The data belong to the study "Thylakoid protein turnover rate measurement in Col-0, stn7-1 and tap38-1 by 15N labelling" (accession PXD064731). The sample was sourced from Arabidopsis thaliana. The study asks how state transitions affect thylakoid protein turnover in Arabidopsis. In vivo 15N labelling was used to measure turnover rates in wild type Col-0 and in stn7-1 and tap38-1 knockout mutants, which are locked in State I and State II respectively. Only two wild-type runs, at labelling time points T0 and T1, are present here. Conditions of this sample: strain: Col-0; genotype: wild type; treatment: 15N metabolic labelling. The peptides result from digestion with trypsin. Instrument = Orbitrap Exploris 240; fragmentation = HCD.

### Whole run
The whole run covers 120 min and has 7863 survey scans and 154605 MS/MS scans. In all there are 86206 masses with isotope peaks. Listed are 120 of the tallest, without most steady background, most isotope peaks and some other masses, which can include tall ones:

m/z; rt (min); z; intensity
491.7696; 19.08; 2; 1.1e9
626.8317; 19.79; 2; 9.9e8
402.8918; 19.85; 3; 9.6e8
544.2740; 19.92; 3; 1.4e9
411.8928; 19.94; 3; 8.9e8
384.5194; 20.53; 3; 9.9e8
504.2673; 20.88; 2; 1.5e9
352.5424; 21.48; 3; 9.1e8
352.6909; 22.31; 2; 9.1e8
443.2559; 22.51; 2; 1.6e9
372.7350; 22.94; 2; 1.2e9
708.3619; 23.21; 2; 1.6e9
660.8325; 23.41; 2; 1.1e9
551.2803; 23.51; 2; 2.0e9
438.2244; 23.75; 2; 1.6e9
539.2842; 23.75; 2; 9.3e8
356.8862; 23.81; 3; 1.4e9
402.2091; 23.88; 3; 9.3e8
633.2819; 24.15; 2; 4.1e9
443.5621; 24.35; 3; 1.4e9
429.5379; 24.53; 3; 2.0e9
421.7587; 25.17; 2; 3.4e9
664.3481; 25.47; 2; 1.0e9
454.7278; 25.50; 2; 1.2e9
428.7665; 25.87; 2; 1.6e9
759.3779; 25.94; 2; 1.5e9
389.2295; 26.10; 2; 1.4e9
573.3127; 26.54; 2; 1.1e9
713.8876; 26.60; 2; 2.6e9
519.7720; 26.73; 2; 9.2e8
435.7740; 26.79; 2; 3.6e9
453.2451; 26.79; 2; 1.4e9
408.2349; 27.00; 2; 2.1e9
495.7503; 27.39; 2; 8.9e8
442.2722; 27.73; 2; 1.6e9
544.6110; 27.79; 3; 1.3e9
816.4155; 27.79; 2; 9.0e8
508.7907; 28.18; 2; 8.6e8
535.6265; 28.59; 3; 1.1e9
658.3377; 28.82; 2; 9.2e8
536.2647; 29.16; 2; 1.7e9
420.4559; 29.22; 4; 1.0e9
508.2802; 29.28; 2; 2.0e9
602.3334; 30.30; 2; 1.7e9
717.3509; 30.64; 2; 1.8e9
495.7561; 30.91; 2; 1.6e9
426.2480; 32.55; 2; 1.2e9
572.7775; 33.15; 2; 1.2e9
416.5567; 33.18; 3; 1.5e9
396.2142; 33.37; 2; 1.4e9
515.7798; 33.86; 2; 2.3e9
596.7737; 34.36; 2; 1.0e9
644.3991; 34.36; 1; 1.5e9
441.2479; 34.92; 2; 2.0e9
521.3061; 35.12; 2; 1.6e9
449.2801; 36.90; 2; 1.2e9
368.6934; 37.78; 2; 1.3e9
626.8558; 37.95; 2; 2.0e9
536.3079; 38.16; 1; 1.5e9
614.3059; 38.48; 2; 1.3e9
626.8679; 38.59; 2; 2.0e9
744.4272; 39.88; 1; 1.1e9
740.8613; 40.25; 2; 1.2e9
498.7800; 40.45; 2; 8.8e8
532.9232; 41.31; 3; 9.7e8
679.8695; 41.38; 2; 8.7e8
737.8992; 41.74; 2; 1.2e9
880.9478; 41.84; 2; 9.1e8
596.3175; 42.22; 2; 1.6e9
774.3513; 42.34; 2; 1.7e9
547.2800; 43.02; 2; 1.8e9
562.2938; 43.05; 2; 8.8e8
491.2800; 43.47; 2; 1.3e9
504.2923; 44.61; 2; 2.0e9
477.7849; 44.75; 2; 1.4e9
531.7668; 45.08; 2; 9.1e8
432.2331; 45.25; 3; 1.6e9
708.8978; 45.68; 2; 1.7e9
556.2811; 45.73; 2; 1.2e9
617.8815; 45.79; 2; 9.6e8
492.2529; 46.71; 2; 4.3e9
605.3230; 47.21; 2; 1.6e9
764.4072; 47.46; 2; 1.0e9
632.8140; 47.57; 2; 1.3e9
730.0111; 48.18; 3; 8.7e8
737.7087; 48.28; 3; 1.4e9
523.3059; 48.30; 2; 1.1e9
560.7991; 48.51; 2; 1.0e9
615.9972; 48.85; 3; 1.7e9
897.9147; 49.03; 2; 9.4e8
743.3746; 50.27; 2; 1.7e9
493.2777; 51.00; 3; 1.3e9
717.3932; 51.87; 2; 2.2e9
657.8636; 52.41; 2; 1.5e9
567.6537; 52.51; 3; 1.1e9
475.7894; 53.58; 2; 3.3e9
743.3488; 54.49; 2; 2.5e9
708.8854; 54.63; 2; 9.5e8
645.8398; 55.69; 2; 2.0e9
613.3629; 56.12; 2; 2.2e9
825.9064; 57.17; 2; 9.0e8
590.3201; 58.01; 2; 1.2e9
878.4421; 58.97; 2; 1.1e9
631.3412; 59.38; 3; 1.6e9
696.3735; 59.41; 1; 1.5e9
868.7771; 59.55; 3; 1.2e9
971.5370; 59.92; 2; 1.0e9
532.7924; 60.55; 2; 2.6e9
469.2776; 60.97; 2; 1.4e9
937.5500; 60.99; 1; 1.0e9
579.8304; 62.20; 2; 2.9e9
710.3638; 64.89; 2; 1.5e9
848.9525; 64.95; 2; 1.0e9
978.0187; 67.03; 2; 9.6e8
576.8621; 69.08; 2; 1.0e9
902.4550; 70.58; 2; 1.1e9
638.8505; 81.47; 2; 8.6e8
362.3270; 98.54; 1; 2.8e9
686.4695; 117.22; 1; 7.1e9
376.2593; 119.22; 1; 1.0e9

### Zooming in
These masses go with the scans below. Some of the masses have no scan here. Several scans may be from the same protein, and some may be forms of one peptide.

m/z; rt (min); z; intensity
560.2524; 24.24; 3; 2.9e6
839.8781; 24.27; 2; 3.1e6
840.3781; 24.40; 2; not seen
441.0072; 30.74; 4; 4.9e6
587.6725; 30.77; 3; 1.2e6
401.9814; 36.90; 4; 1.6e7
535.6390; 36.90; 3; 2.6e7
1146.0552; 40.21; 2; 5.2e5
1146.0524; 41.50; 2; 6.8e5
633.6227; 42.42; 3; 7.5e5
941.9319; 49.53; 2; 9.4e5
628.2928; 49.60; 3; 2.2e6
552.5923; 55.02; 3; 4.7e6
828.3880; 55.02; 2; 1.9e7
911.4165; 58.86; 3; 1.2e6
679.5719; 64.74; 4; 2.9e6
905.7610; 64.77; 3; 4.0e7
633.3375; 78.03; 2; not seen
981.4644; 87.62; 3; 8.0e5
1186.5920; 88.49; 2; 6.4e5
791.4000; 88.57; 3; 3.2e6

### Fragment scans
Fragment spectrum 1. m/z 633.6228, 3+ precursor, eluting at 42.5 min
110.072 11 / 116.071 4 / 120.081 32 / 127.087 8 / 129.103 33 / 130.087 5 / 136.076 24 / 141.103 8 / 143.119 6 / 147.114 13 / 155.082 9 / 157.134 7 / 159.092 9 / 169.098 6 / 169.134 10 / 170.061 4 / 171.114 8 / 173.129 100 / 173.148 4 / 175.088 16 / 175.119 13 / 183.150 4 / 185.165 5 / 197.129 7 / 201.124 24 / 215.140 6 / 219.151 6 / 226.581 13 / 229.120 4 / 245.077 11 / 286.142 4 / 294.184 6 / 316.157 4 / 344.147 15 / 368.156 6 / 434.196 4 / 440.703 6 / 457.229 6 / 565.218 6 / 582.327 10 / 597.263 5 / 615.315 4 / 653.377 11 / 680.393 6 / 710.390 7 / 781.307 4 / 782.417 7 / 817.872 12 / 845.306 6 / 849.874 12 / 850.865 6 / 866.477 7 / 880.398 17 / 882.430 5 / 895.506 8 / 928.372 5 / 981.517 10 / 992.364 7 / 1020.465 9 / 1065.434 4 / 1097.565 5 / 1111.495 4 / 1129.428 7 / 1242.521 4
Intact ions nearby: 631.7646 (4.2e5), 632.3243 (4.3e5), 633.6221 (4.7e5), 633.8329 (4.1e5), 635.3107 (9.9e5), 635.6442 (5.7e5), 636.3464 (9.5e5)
Peptide call: TVDEVILHFGSM[Oxidation]C[Carbamidomethyl]C[Carbamidomethyl]SK (strong)
Protein: hypothetical protein (AXX17_At1g03340, A0A178WEF3)
Marked peaks:
  110.072 immonium H
  120.081 immonium F
  129.103 y1-H2O
  130.087 y1-NH3
  147.114 y1
  173.129 a2
  201.124 b2
  344.147 internal-VDE
  457.229 internal-DEVI
  565.218 y9²⁺
  817.872 y14-CH4SO²⁺
  845.306 y7
  849.874 y14²⁺
  928.372 y8-CH4SO
  992.364 y8
  1065.434 y9-CH4SO
  1129.428 y9
  1242.521 y10

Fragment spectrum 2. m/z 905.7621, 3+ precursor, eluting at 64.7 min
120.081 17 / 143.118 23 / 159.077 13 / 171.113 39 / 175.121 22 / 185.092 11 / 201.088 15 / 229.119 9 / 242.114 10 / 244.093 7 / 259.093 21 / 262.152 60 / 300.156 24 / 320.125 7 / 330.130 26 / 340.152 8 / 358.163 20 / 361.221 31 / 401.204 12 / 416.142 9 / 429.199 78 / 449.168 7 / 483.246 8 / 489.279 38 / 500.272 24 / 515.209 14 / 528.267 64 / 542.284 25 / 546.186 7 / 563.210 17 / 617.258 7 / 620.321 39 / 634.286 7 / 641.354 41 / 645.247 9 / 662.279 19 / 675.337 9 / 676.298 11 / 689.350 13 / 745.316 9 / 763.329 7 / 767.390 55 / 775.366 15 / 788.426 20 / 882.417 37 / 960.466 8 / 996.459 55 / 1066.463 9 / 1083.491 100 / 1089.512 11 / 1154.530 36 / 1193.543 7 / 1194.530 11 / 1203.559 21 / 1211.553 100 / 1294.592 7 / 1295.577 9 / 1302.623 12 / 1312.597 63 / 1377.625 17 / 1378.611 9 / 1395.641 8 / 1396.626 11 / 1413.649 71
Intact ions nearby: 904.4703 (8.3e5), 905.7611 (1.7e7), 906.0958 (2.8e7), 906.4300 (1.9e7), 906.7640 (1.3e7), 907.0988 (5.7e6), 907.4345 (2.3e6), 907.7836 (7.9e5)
Peptide call: VAEEVIFGDENVTTGASNDFMQVSR (very strong)
Protein: ATP-dependent zinc metalloprotease FTSH 1, chloroplastic (FTSH1, Q39102) (or a close relative)
Marked peaks:
  120.081 immonium F
  143.118 a2
  159.077 internal-TG
  171.113 b2
  175.121 y1
  201.088 internal-AE
  229.119 internal-EV
  244.093 internal-EN
  259.093 internal-EE
  262.152 y2
  300.156 b3
  320.125 internal-FGD
  330.130 internal-AEE
  340.152 internal-EEV-H2O
  358.163 internal-EEV
  361.221 y3
  401.204 a4
  416.142 internal-GDEN
  429.199 b4
  449.168 internal-FGDE
  489.279 y4
  500.272 a5
  528.267 b5
  620.321 y5
  641.354 b6
  767.390 y6
  788.426 b7
  882.417 y7
  960.466 b9
  996.459 y8
  1066.463 y9-NH3
  1083.491 y9
  1089.512 b10
  1154.530 y10
  1193.543 y11-H2O
  1194.530 y11-NH3
  1203.559 b11
  1211.553 y11
  1294.592 y12-H2O
  1295.577 y12-NH3
  1302.623 b12
  1312.597 y12
  1395.641 y13-H2O
  1396.626 y13-NH3
  1413.649 y13

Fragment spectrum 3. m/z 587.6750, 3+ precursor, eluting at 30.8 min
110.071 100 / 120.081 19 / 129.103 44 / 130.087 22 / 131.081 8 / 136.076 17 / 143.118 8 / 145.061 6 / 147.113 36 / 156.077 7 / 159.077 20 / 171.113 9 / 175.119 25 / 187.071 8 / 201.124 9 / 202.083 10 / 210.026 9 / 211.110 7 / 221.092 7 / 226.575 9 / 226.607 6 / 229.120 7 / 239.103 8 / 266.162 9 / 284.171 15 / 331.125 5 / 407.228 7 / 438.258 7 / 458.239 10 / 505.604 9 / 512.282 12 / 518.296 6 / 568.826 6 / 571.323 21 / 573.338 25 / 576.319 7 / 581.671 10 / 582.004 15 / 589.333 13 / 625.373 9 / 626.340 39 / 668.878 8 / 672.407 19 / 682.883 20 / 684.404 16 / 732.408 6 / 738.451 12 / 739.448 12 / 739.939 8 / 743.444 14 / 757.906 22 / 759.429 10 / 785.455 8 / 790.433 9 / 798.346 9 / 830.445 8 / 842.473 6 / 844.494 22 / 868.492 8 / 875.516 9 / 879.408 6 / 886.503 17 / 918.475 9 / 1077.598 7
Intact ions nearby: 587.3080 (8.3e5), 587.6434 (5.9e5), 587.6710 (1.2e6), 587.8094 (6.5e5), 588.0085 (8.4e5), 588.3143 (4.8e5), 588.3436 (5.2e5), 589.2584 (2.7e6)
Peptide call: RATEIITTHIDILHK (very strong)
Protein: ATP-dependent zinc metalloprotease FTSH 1, chloroplastic (FTSH1, Q39102)
Marked peaks:
  110.071 immonium H
  129.103 y1-H2O
  130.087 y1-NH3
  147.113 y1
  201.124 internal-ID-CO
  229.120 internal-ID
  266.162 y2-H2O
  284.171 y2
  438.258 y7²⁺
  458.239 b4
  512.282 b9²⁺
  568.826 b10²⁺
  571.323 b5
  581.671 precursor-H2O³⁺
  582.004 precursor-NH3³⁺
  625.373 y5
  626.340 b11²⁺
  682.883 b12²⁺
  684.404 b6
  738.451 y6
  785.455 b7
  868.492 b8-H2O
  875.516 y7
  886.503 b8
  1077.598 y9

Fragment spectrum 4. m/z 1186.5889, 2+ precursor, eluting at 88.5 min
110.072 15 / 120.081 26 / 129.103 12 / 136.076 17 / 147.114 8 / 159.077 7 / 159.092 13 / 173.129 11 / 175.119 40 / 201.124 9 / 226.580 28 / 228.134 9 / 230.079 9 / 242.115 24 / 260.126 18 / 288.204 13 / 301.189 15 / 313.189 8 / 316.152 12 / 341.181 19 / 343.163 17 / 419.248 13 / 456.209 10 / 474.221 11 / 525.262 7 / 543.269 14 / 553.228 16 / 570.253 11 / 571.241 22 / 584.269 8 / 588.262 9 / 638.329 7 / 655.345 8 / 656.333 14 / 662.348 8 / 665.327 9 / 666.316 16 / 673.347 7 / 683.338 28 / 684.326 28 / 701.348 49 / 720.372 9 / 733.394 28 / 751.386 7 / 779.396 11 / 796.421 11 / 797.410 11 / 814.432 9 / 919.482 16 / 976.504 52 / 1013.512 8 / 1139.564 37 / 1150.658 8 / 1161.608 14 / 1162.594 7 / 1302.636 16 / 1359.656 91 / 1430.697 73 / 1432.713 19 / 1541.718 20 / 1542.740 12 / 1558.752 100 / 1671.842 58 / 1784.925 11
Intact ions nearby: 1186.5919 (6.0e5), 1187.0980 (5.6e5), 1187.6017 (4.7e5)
Peptide call: SATVDNLIQAGYYGWSNLMLR (very strong)
Protein: hypothetical protein (AXX17_At1g03340, A0A178WEF3)
Marked peaks:
  136.076 immonium Y
  159.077 b2
  159.092 immonium W
  173.129 internal-TV-CO
  175.119 y1
  201.124 internal-TV
  228.134 internal-NL
  230.079 internal-DN
  242.115 b3-H2O
  260.126 b3
  288.204 y2
  313.189 internal-IQA
  316.152 internal-TVD
  341.181 b4-H2O
  343.163 internal-DNL
  419.248 y3
  456.209 b5-H2O
  474.221 b5
  570.253 b6-H2O
  571.241 b6-NH3
  588.262 b6
  683.338 b7-H2O
  684.326 b7-NH3
  701.348 b7
  733.394 y6
  796.421 b8-H2O
  797.410 b8-NH3
  814.432 b8
  919.482 y7
  976.504 y8
  1013.512 b10
  1139.564 y9
  1302.636 y10
  1359.656 y11
  1430.697 y12
  1541.718 y13-NH3
  1558.752 y13
  1671.842 y14
  1784.925 y15

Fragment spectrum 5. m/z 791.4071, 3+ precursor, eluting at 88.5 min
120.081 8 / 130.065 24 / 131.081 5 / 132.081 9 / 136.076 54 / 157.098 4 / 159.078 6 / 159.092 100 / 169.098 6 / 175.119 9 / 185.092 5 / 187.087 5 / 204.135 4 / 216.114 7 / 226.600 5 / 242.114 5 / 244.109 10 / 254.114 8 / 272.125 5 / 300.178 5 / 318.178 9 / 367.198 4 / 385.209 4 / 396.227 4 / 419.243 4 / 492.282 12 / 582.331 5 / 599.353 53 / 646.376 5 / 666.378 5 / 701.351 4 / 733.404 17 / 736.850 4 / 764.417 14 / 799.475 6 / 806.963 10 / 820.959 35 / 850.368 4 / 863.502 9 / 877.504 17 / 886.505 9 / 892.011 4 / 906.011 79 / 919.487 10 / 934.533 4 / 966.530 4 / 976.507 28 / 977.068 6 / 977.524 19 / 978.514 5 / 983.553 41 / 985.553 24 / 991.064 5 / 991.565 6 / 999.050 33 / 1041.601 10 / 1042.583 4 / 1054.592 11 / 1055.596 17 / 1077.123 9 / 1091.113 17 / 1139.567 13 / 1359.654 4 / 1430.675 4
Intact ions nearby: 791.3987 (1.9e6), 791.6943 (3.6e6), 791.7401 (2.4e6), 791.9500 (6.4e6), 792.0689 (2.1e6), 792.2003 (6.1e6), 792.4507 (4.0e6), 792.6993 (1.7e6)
The same neutral mass as scan 4, at another charge and at about the same time. The peaks in common include that scan's y1, y3, y6, y7, y8, y9, y11 and y12.
Peptide call: SATVDNLIQAGYYGWSNLMLR (strong)
Protein: hypothetical protein (AXX17_At1g03340, A0A178WEF3)
Marked peaks:
  131.081 a2
  136.076 immonium Y
  159.078 b2
  159.092 immonium W
  175.119 y1
  242.114 b3-H2O
  367.198 y6²⁺
  419.243 y3
  646.376 y5
  701.351 b7
  733.404 y6
  919.487 y7
  976.507 y8
  1139.567 y9
  1359.654 y11
  1430.675 y12
Another precursor seems to contribute: NWLRRDLNVVGFGLIGWLAPSSIPAINGK (4+, m/z 791.70): y2 204.135, y3 318.178, y6 599.353, y9 886.505, y10 983.553, y11 1054.592

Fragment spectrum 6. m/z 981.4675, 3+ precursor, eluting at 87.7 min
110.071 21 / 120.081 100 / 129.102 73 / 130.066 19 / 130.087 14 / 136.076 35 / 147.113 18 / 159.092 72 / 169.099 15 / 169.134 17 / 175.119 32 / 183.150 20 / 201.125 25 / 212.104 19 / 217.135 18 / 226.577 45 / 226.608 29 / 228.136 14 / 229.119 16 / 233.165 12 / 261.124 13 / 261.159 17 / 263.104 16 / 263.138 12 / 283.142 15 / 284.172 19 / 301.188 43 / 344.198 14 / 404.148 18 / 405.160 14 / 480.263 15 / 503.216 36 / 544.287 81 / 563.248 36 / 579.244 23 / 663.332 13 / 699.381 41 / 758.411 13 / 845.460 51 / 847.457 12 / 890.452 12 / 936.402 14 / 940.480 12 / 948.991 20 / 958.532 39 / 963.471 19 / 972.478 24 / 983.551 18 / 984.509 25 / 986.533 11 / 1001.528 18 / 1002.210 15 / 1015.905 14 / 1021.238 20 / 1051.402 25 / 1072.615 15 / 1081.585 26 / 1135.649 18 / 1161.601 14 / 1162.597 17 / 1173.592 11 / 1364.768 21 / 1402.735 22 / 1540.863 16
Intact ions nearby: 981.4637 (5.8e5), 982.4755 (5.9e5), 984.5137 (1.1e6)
Peptide call: SKC[Carbamidomethyl]DGMDAWIFDIDDTLLSTIPYHK with an M+1 precursor (strong)
Protein: hypothetical protein (AXX17_At1g03340, A0A178WEF3)
Marked peaks:
  110.071 immonium H
  120.081 immonium F
  129.102 y1-H2O
  130.087 y1-NH3
  136.076 immonium Y
  147.113 y1
  159.092 immonium W
  284.172 y2
  544.287 y4
  758.411 y6
  845.460 y7
  958.532 y8
  1051.402 b9
  1402.735 y12

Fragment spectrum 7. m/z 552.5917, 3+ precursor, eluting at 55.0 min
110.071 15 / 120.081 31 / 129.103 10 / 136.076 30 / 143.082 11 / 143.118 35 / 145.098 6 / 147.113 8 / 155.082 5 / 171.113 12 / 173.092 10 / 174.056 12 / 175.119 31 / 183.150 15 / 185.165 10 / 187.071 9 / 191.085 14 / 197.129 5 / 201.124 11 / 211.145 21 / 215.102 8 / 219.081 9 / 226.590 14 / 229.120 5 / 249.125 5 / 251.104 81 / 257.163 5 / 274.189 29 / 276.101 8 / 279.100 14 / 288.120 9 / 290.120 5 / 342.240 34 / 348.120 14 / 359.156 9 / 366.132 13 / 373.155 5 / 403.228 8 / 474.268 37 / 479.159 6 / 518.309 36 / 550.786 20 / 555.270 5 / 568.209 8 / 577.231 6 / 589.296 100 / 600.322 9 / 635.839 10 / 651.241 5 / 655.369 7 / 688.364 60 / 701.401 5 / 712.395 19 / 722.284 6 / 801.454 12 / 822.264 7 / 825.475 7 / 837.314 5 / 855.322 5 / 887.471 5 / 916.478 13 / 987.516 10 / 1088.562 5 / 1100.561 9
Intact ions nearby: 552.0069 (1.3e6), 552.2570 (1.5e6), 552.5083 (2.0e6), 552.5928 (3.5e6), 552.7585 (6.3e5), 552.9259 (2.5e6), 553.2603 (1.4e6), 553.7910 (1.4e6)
Peptide call: DYSMATADIVDAEVR (very strong)
Protein: ATP-dependent zinc metalloprotease FTSH 1, chloroplastic (FTSH1, Q39102)
Marked peaks:
  136.076 immonium Y
  145.098 internal-AT-CO
  155.082 internal-AT-H2O
  173.092 internal-AT
  175.119 y1
  187.071 internal-AD
  191.085 internal-SM-CO
  201.124 internal-DI-CO
  215.102 internal-VD
  219.081 internal-SM
  229.120 internal-DI
  251.104 a2
  257.163 y2-NH3
  274.189 y2
  279.100 b2
  288.120 internal-TAD
  290.120 internal-SMA
  348.120 b3-H2O
  359.156 internal-ATAD
  366.132 b3
  403.228 y3
  474.268 y4
  479.159 b4-H2O
  568.209 b5
  589.296 y5
  651.241 b6-H2O
  688.364 y6
  722.284 b7-H2O
  801.454 y7
  837.314 b8-H2O
  855.322 b8
  916.478 y8
  987.516 y9
  1088.562 y10

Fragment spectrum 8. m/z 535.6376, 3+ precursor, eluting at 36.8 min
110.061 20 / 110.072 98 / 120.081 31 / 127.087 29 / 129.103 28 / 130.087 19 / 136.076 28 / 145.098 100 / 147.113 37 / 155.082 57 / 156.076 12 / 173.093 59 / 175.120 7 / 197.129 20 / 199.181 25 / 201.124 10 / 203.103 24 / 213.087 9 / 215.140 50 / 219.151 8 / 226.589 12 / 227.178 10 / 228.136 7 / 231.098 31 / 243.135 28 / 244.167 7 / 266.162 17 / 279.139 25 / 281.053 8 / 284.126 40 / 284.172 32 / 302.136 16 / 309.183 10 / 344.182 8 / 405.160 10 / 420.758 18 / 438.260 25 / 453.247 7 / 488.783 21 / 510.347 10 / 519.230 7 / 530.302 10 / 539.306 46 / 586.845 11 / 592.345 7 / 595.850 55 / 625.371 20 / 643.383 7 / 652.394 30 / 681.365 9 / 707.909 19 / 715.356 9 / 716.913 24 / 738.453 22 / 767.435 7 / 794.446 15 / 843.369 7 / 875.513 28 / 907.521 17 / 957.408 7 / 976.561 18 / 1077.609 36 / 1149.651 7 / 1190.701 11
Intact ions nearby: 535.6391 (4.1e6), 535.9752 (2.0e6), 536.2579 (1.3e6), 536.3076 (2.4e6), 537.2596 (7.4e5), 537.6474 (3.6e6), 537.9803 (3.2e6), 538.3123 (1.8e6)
Relative to scan 3, the neutral mass is about 156.11 Da lighter. Shared peaks include scan 3's y1, y2, y5, y6, y7, y7²⁺ and y9.
Peptide call: ATEIITTHIDILHK (very strong)
Protein: ATP-dependent zinc metalloprotease FTSH 1, chloroplastic (FTSH1, Q39102)
Marked peaks:
  110.072 immonium H
  129.103 y1-H2O
  130.087 y1-NH3
  145.098 a2
  147.113 y1
  155.082 b2-H2O
  173.093 b2
  197.129 internal-IT-H2O
  199.181 internal-II-CO
  203.103 internal-TT
  213.087 internal-TE-H2O
  215.140 internal-IT
  227.178 internal-II
  231.098 internal-TE
  243.135 internal-EI
  266.162 y2-H2O
  284.126 b3-H2O
  284.172 y2
  302.136 b3
  344.182 internal-TEI
  438.260 y7²⁺
  453.247 internal-ITTH
  488.783 y8²⁺
  530.302 y9-H2O²⁺
  539.306 y9²⁺
  586.845 y10-H2O²⁺
  595.850 y10²⁺
  625.371 y5
  643.383 y11-H2O²⁺
  652.394 y11²⁺
  707.909 y12-H2O²⁺
  716.913 y12²⁺
  738.453 y6
  767.435 y13²⁺
  875.513 y7
  976.561 y8
  1077.609 y9
  1190.701 y10

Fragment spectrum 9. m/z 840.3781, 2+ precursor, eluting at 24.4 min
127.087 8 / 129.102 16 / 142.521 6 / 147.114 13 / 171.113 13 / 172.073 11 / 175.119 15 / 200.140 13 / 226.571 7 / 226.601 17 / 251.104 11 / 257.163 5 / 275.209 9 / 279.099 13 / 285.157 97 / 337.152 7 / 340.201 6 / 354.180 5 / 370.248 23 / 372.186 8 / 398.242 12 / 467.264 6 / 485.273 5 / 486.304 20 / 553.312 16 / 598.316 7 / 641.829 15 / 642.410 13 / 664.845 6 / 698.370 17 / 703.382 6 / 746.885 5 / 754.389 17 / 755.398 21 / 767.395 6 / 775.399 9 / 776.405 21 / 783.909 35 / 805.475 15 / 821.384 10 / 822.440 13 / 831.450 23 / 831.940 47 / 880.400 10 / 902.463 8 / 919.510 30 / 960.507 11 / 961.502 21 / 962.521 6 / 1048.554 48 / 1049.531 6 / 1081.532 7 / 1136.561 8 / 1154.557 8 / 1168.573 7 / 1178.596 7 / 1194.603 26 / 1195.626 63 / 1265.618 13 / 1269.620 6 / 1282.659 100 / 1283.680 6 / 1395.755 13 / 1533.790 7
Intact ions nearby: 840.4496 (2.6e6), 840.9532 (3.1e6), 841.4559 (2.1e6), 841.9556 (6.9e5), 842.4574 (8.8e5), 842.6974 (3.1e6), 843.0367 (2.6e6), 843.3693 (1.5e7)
Peptide call: DYMTSSQYKDDVAR with an M+1 precursor (strong)
Protein: hypothetical protein (AXX17_At1g03340, A0A178WEF3)
Marked peaks:
  175.119 y1
  251.104 a2
  279.099 b2
  703.382 y6
  1081.532 y9
  1168.573 y10
  1269.620 y11

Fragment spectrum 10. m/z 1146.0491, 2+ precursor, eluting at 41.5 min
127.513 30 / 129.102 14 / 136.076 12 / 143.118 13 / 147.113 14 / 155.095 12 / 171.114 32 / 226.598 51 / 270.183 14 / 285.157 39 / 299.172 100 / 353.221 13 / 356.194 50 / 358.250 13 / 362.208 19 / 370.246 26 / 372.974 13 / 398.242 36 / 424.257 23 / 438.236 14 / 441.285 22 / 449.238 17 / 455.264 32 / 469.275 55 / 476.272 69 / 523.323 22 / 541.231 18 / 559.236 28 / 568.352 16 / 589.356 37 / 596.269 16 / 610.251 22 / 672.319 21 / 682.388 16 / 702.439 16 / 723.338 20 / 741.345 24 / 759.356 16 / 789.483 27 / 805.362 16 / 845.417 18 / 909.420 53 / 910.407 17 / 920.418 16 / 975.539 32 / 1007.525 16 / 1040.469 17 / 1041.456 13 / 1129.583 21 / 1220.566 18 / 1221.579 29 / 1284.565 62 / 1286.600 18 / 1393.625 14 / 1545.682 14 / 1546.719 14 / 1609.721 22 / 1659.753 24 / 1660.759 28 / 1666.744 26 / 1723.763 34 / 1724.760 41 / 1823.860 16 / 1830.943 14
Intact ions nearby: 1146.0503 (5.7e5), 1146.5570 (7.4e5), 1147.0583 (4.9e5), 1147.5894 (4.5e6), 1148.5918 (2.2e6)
Peptide call: IGQVAVGGPGGNPFMGQQM[Oxidation]SSQK (very strong)
Protein: ATP-dependent zinc metalloprotease FTSH 1, chloroplastic (FTSH1, Q39102)
Marked peaks:
  129.102 y1-H2O
  143.118 a2
  147.113 y1
  171.114 b2
  270.183 internal-VAV
  285.157 internal-GQV
  299.172 b3
  356.194 internal-GQVA
  362.208 y3
  370.246 a4
  398.242 b4
  441.285 a5
  449.238 y4
  469.275 b5
  568.352 b6
  596.269 y5
  682.388 b8
  805.362 y15²⁺
  845.417 y8-CH4SO
  909.420 y8
  1007.525 b12
  1040.469 y9
  1284.565 y11
  1609.721 y15
  1659.753 y17-CH4SO
  1660.759 y17-CH4SO+i
  1666.744 y16
  1723.763 y17
  1724.760 y17+i

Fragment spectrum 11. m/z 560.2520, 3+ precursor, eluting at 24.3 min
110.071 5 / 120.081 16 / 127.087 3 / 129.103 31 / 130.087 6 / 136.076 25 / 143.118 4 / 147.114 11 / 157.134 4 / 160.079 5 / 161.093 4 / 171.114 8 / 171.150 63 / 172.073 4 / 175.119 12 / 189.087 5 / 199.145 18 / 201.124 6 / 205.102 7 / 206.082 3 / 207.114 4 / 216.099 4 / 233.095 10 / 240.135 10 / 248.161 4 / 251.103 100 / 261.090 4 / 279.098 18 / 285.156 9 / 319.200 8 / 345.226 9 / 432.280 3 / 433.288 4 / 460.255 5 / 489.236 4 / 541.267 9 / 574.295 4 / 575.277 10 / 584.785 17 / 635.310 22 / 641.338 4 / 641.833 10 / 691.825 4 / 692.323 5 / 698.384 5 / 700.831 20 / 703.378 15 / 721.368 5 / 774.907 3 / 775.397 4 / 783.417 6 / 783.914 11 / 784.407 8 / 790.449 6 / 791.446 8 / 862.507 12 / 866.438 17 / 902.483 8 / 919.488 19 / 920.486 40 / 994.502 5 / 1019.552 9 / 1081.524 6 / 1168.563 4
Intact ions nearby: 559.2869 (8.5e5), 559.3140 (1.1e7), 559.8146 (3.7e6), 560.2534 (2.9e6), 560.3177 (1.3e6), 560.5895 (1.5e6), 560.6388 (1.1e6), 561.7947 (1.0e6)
Peptide call: DYMTSSQYKDDVAR (very strong)
Protein: hypothetical protein (AXX17_At1g03340, A0A178WEF3)
Marked peaks:
  136.076 immonium Y
  143.118 internal-VA-CO
  161.093 internal-TS-CO
  171.114 internal-VA
  175.119 y1
  189.087 internal-TS
  205.102 internal-MT-CO
  216.099 internal-SQ
  233.095 internal-MT
  251.103 a2
  261.090 b2-H2O
  279.098 b2
  345.226 y3
  460.255 y4
  489.236 y8-NH3²⁺
  541.267 y9²⁺
  575.277 y5
  584.785 y10²⁺
  635.310 y11²⁺
  691.825 y12-H2O²⁺
  692.323 y12-NH3²⁺
  700.831 y12²⁺
  703.378 y6
  866.438 y7
  994.502 y8
  1081.524 y9
  1168.563 y10

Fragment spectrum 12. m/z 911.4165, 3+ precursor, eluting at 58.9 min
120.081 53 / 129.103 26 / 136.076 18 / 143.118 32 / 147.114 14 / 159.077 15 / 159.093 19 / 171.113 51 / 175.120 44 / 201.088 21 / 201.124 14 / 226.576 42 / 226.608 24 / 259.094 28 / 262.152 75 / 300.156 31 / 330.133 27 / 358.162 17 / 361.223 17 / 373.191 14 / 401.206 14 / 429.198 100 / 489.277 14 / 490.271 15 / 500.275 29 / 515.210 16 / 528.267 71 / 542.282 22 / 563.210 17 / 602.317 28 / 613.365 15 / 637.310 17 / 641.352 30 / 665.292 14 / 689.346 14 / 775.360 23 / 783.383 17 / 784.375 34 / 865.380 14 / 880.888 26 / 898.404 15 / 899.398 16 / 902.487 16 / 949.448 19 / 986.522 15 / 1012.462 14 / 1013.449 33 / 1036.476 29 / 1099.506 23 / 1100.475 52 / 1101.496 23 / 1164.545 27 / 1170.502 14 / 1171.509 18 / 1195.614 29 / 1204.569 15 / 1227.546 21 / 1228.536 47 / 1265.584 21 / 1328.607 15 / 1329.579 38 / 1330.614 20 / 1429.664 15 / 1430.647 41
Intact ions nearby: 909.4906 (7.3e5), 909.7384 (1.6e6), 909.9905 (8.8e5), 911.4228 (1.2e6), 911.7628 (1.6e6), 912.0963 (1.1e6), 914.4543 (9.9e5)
Compared with scan 2, the neutral mass is about 16.96 Da heavier. Shared peaks include that scan's b2, b3, b4, b5, b6, y1, y2 and y3. Shifted by that mass: scan 2's y7 to 899.398, y9 to 1100.475, y10 to 1171.509, y11 to 1228.536, y12 to 1329.579.
Peptide call: VAEEVIFGDENVTTGASNDFM[Oxidation]Q[Deamidated]VSR (weak); or VAEEVIFGDENVTTGASN[Deamidated]DFM[Oxidation]QVSR (weak)
Positional isomers that this scan does not fully resolve.
Protein: ATP-dependent zinc metalloprotease FTSH 1, chloroplastic (FTSH1, Q39102) (or a close relative)
Marked peaks (top candidate):
  120.081 immonium F
  143.118 a2
  159.077 internal-TG
  171.113 b2
  175.120 y1
  201.088 internal-AE
  201.124 internal-VT
  259.094 internal-EE
  262.152 y2
  300.156 b3
  330.133 internal-AEE
  358.162 internal-EEV
  361.223 y3
  401.206 a4
  429.198 b4
  490.271 y4
  500.275 a5
  528.267 b5
  641.352 b6
  665.292 y12²⁺
  784.375 y6
  899.398 y7
  949.448 y8-CH4SO
  1013.449 y8
  1036.476 y9-CH4SO
  1100.475 y9
  1171.509 y10
  1228.536 y11
  1265.584 y12-CH4SO
  1329.579 y12
  1430.647 y13

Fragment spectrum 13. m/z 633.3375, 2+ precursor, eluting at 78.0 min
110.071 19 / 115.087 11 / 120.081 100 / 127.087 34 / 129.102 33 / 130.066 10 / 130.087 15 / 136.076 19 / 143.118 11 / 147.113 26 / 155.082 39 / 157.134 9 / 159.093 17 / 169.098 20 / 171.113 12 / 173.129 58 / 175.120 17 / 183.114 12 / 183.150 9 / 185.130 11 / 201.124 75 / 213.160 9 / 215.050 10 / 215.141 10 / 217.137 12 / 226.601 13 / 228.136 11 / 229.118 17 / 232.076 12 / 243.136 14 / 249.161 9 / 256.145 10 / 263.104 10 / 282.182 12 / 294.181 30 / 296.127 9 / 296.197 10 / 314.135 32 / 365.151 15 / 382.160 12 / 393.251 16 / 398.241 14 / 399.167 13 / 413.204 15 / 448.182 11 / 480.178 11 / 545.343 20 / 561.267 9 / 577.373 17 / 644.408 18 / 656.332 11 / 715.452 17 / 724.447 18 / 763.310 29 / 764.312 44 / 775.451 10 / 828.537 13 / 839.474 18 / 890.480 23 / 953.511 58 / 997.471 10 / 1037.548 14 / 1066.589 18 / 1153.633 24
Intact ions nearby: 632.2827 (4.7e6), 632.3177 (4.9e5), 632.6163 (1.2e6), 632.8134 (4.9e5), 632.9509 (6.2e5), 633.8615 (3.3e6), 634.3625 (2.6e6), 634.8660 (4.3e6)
Peptide call: DLFDMVIVSAR (very strong)
Protein: Uncharacterized protein At5g48960; K19E20.8 (K19E20.8, Q8W4J4)
Marked peaks:
  120.081 immonium F
  175.120 y1
  201.124 a2
  229.118 b2
  545.343 y5
  644.408 y6
  775.451 y7
  890.480 y8
  1037.548 y9
Another precursor seems to contribute: LSLNDFALVFK (2+, m/z 633.86): y1 147.113, y2 294.181, y3 393.251, y5 577.373, y7 839.474, y8 953.511, y9 1066.589, y10 1153.633

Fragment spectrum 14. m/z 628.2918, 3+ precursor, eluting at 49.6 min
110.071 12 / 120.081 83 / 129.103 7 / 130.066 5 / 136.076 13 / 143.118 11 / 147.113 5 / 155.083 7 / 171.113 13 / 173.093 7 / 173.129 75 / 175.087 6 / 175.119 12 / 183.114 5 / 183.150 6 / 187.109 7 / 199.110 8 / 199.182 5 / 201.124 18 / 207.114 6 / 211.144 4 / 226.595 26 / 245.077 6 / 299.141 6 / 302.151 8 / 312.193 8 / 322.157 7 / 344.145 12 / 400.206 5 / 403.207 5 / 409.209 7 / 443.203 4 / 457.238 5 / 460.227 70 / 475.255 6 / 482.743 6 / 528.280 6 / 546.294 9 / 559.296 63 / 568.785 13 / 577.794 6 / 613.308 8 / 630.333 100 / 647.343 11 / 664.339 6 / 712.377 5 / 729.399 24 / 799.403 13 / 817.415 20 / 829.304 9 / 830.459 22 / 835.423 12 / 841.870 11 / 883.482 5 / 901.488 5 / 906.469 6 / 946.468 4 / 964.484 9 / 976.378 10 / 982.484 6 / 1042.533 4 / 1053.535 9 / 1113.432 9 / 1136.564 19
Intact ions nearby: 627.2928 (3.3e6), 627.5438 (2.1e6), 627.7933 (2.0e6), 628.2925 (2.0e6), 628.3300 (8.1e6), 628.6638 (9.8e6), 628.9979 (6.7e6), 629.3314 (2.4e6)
Against scan 1, this peptide measures about 15.99 Da lighter. Recurring here: that scan's b2 and y1. Moved by the same mass, divided by the ion's charge: that scan's y7 to 829.304, y8 to 976.378, y9 to 1113.432, y14²⁺ to 841.870.
Peptide call: TVDEVILHFGSMC[Carbamidomethyl]C[Carbamidomethyl]SK (strong)
Protein: hypothetical protein (AXX17_At1g03340, A0A178WEF3)
Marked peaks:
  110.071 immonium H
  120.081 immonium F
  129.103 y1-H2O
  147.113 y1
  173.129 a2
  183.114 b2-H2O
  201.124 b2
  344.145 internal-VDE
  829.304 y7
  841.870 y14²⁺
  976.378 y8
  1113.432 y9

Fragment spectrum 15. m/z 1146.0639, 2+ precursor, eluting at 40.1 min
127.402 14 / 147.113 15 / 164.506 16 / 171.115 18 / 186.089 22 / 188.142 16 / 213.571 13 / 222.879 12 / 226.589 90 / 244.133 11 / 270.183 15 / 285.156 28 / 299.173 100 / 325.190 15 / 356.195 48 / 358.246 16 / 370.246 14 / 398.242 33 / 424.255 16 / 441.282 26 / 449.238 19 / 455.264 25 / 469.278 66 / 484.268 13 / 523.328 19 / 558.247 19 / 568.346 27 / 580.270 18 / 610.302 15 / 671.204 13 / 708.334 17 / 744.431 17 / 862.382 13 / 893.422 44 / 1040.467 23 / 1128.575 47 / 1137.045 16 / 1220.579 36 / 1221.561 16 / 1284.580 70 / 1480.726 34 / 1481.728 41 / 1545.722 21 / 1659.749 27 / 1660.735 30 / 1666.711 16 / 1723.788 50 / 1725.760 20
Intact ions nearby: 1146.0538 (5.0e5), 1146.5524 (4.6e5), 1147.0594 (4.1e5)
The same precursor as scan 10. A modification may sit on another residue here, which would move the fragments between the two sites. Shared peaks include scan 10's b4, b5, b6, y1, y4, y9, y11 and y16.
Peptide call: IGQVAVGGPGGNPFM[Oxidation]GQQMSSQK (strong)
Protein: ATP-dependent zinc metalloprotease FTSH 1, chloroplastic (FTSH1, Q39102)
Marked peaks:
  147.113 y1
  171.115 b2
  270.183 internal-VAV
  285.156 internal-GQV
  299.173 b3
  356.195 internal-GQVA
  370.246 a4
  398.242 b4
  441.282 a5
  449.238 y4
  469.278 b5
  568.346 b6
  580.270 y5
  708.334 y6
  862.382 y17²⁺
  893.422 y8
  1040.467 y9
  1137.045 precursor-H2O²⁺
  1220.579 y11-CH4SO
  1284.580 y11
  1545.722 y15-CH4SO
  1666.711 y16

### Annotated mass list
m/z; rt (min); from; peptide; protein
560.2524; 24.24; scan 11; DYMTSSQYKDDVAR; hypothetical protein (A0A178WEF3)
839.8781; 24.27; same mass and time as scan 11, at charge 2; DYMTSSQYKDDVAR; hypothetical protein (A0A178WEF3)
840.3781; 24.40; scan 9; DYMTSSQYKDDVAR with an M+1 precursor; hypothetical protein (A0A178WEF3)
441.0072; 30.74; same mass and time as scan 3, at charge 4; RATEIITTHIDILHK; FTSH1
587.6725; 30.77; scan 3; RATEIITTHIDILHK; FTSH1
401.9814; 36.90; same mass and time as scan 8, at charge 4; ATEIITTHIDILHK; FTSH1
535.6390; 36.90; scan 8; ATEIITTHIDILHK; FTSH1
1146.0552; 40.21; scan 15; IGQVAVGGPGGNPFM[Oxidation]GQQMSSQK; FTSH1
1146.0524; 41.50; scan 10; IGQVAVGGPGGNPFMGQQM[Oxidation]SSQK; FTSH1
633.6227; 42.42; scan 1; TVDEVILHFGSM[Oxidation]C[Carbamidomethyl]C[Carbamidomethyl]SK; hypothetical protein (A0A178WEF3)
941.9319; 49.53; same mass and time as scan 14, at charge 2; TVDEVILHFGSMC[Carbamidomethyl]C[Carbamidomethyl]SK; hypothetical protein (A0A178WEF3)
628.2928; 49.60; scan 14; TVDEVILHFGSMC[Carbamidomethyl]C[Carbamidomethyl]SK; hypothetical protein (A0A178WEF3)
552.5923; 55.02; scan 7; DYSMATADIVDAEVR; FTSH1
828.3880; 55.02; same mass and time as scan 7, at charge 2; DYSMATADIVDAEVR; FTSH1
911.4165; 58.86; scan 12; VAEEVIFGDENVTTGASNDFM[Oxidation]Q[Deamidated]VSR (site uncertain); FTSH1 (or a close relative)
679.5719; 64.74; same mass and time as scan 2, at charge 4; VAEEVIFGDENVTTGASNDFMQVSR; FTSH1 (or a close relative)
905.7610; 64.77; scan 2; VAEEVIFGDENVTTGASNDFMQVSR; FTSH1 (or a close relative)
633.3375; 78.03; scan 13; DLFDMVIVSAR; K19E20.8
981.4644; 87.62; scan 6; SKC[Carbamidomethyl]DGMDAWIFDIDDTLLSTIPYHK with an M+1 precursor; hypothetical protein (A0A178WEF3)
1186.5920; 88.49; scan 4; SATVDNLIQAGYYGWSNLMLR; hypothetical protein (A0A178WEF3)
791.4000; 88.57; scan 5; SATVDNLIQAGYYGWSNLMLR; hypothetical protein (A0A178WEF3)

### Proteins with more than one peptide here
- Scans 1, 4, 5, 6, 9, 11 and 14: 4 peptides of hypothetical protein (AXX17_At1g03340, A0A178WEF3). These scans cover residues 83-137 and 193-213 of its 271 residues.
- Scans 2, 3, 7, 8, 10, 12 and 15: 5 peptides of ATP-dependent zinc metalloprotease FTSH 1, chloroplastic (FTSH1, Q39102). These scans cover residues 587-611, 626-663 and 672-686 of its 716 residues. 1 of the peptides could also come from a close relative.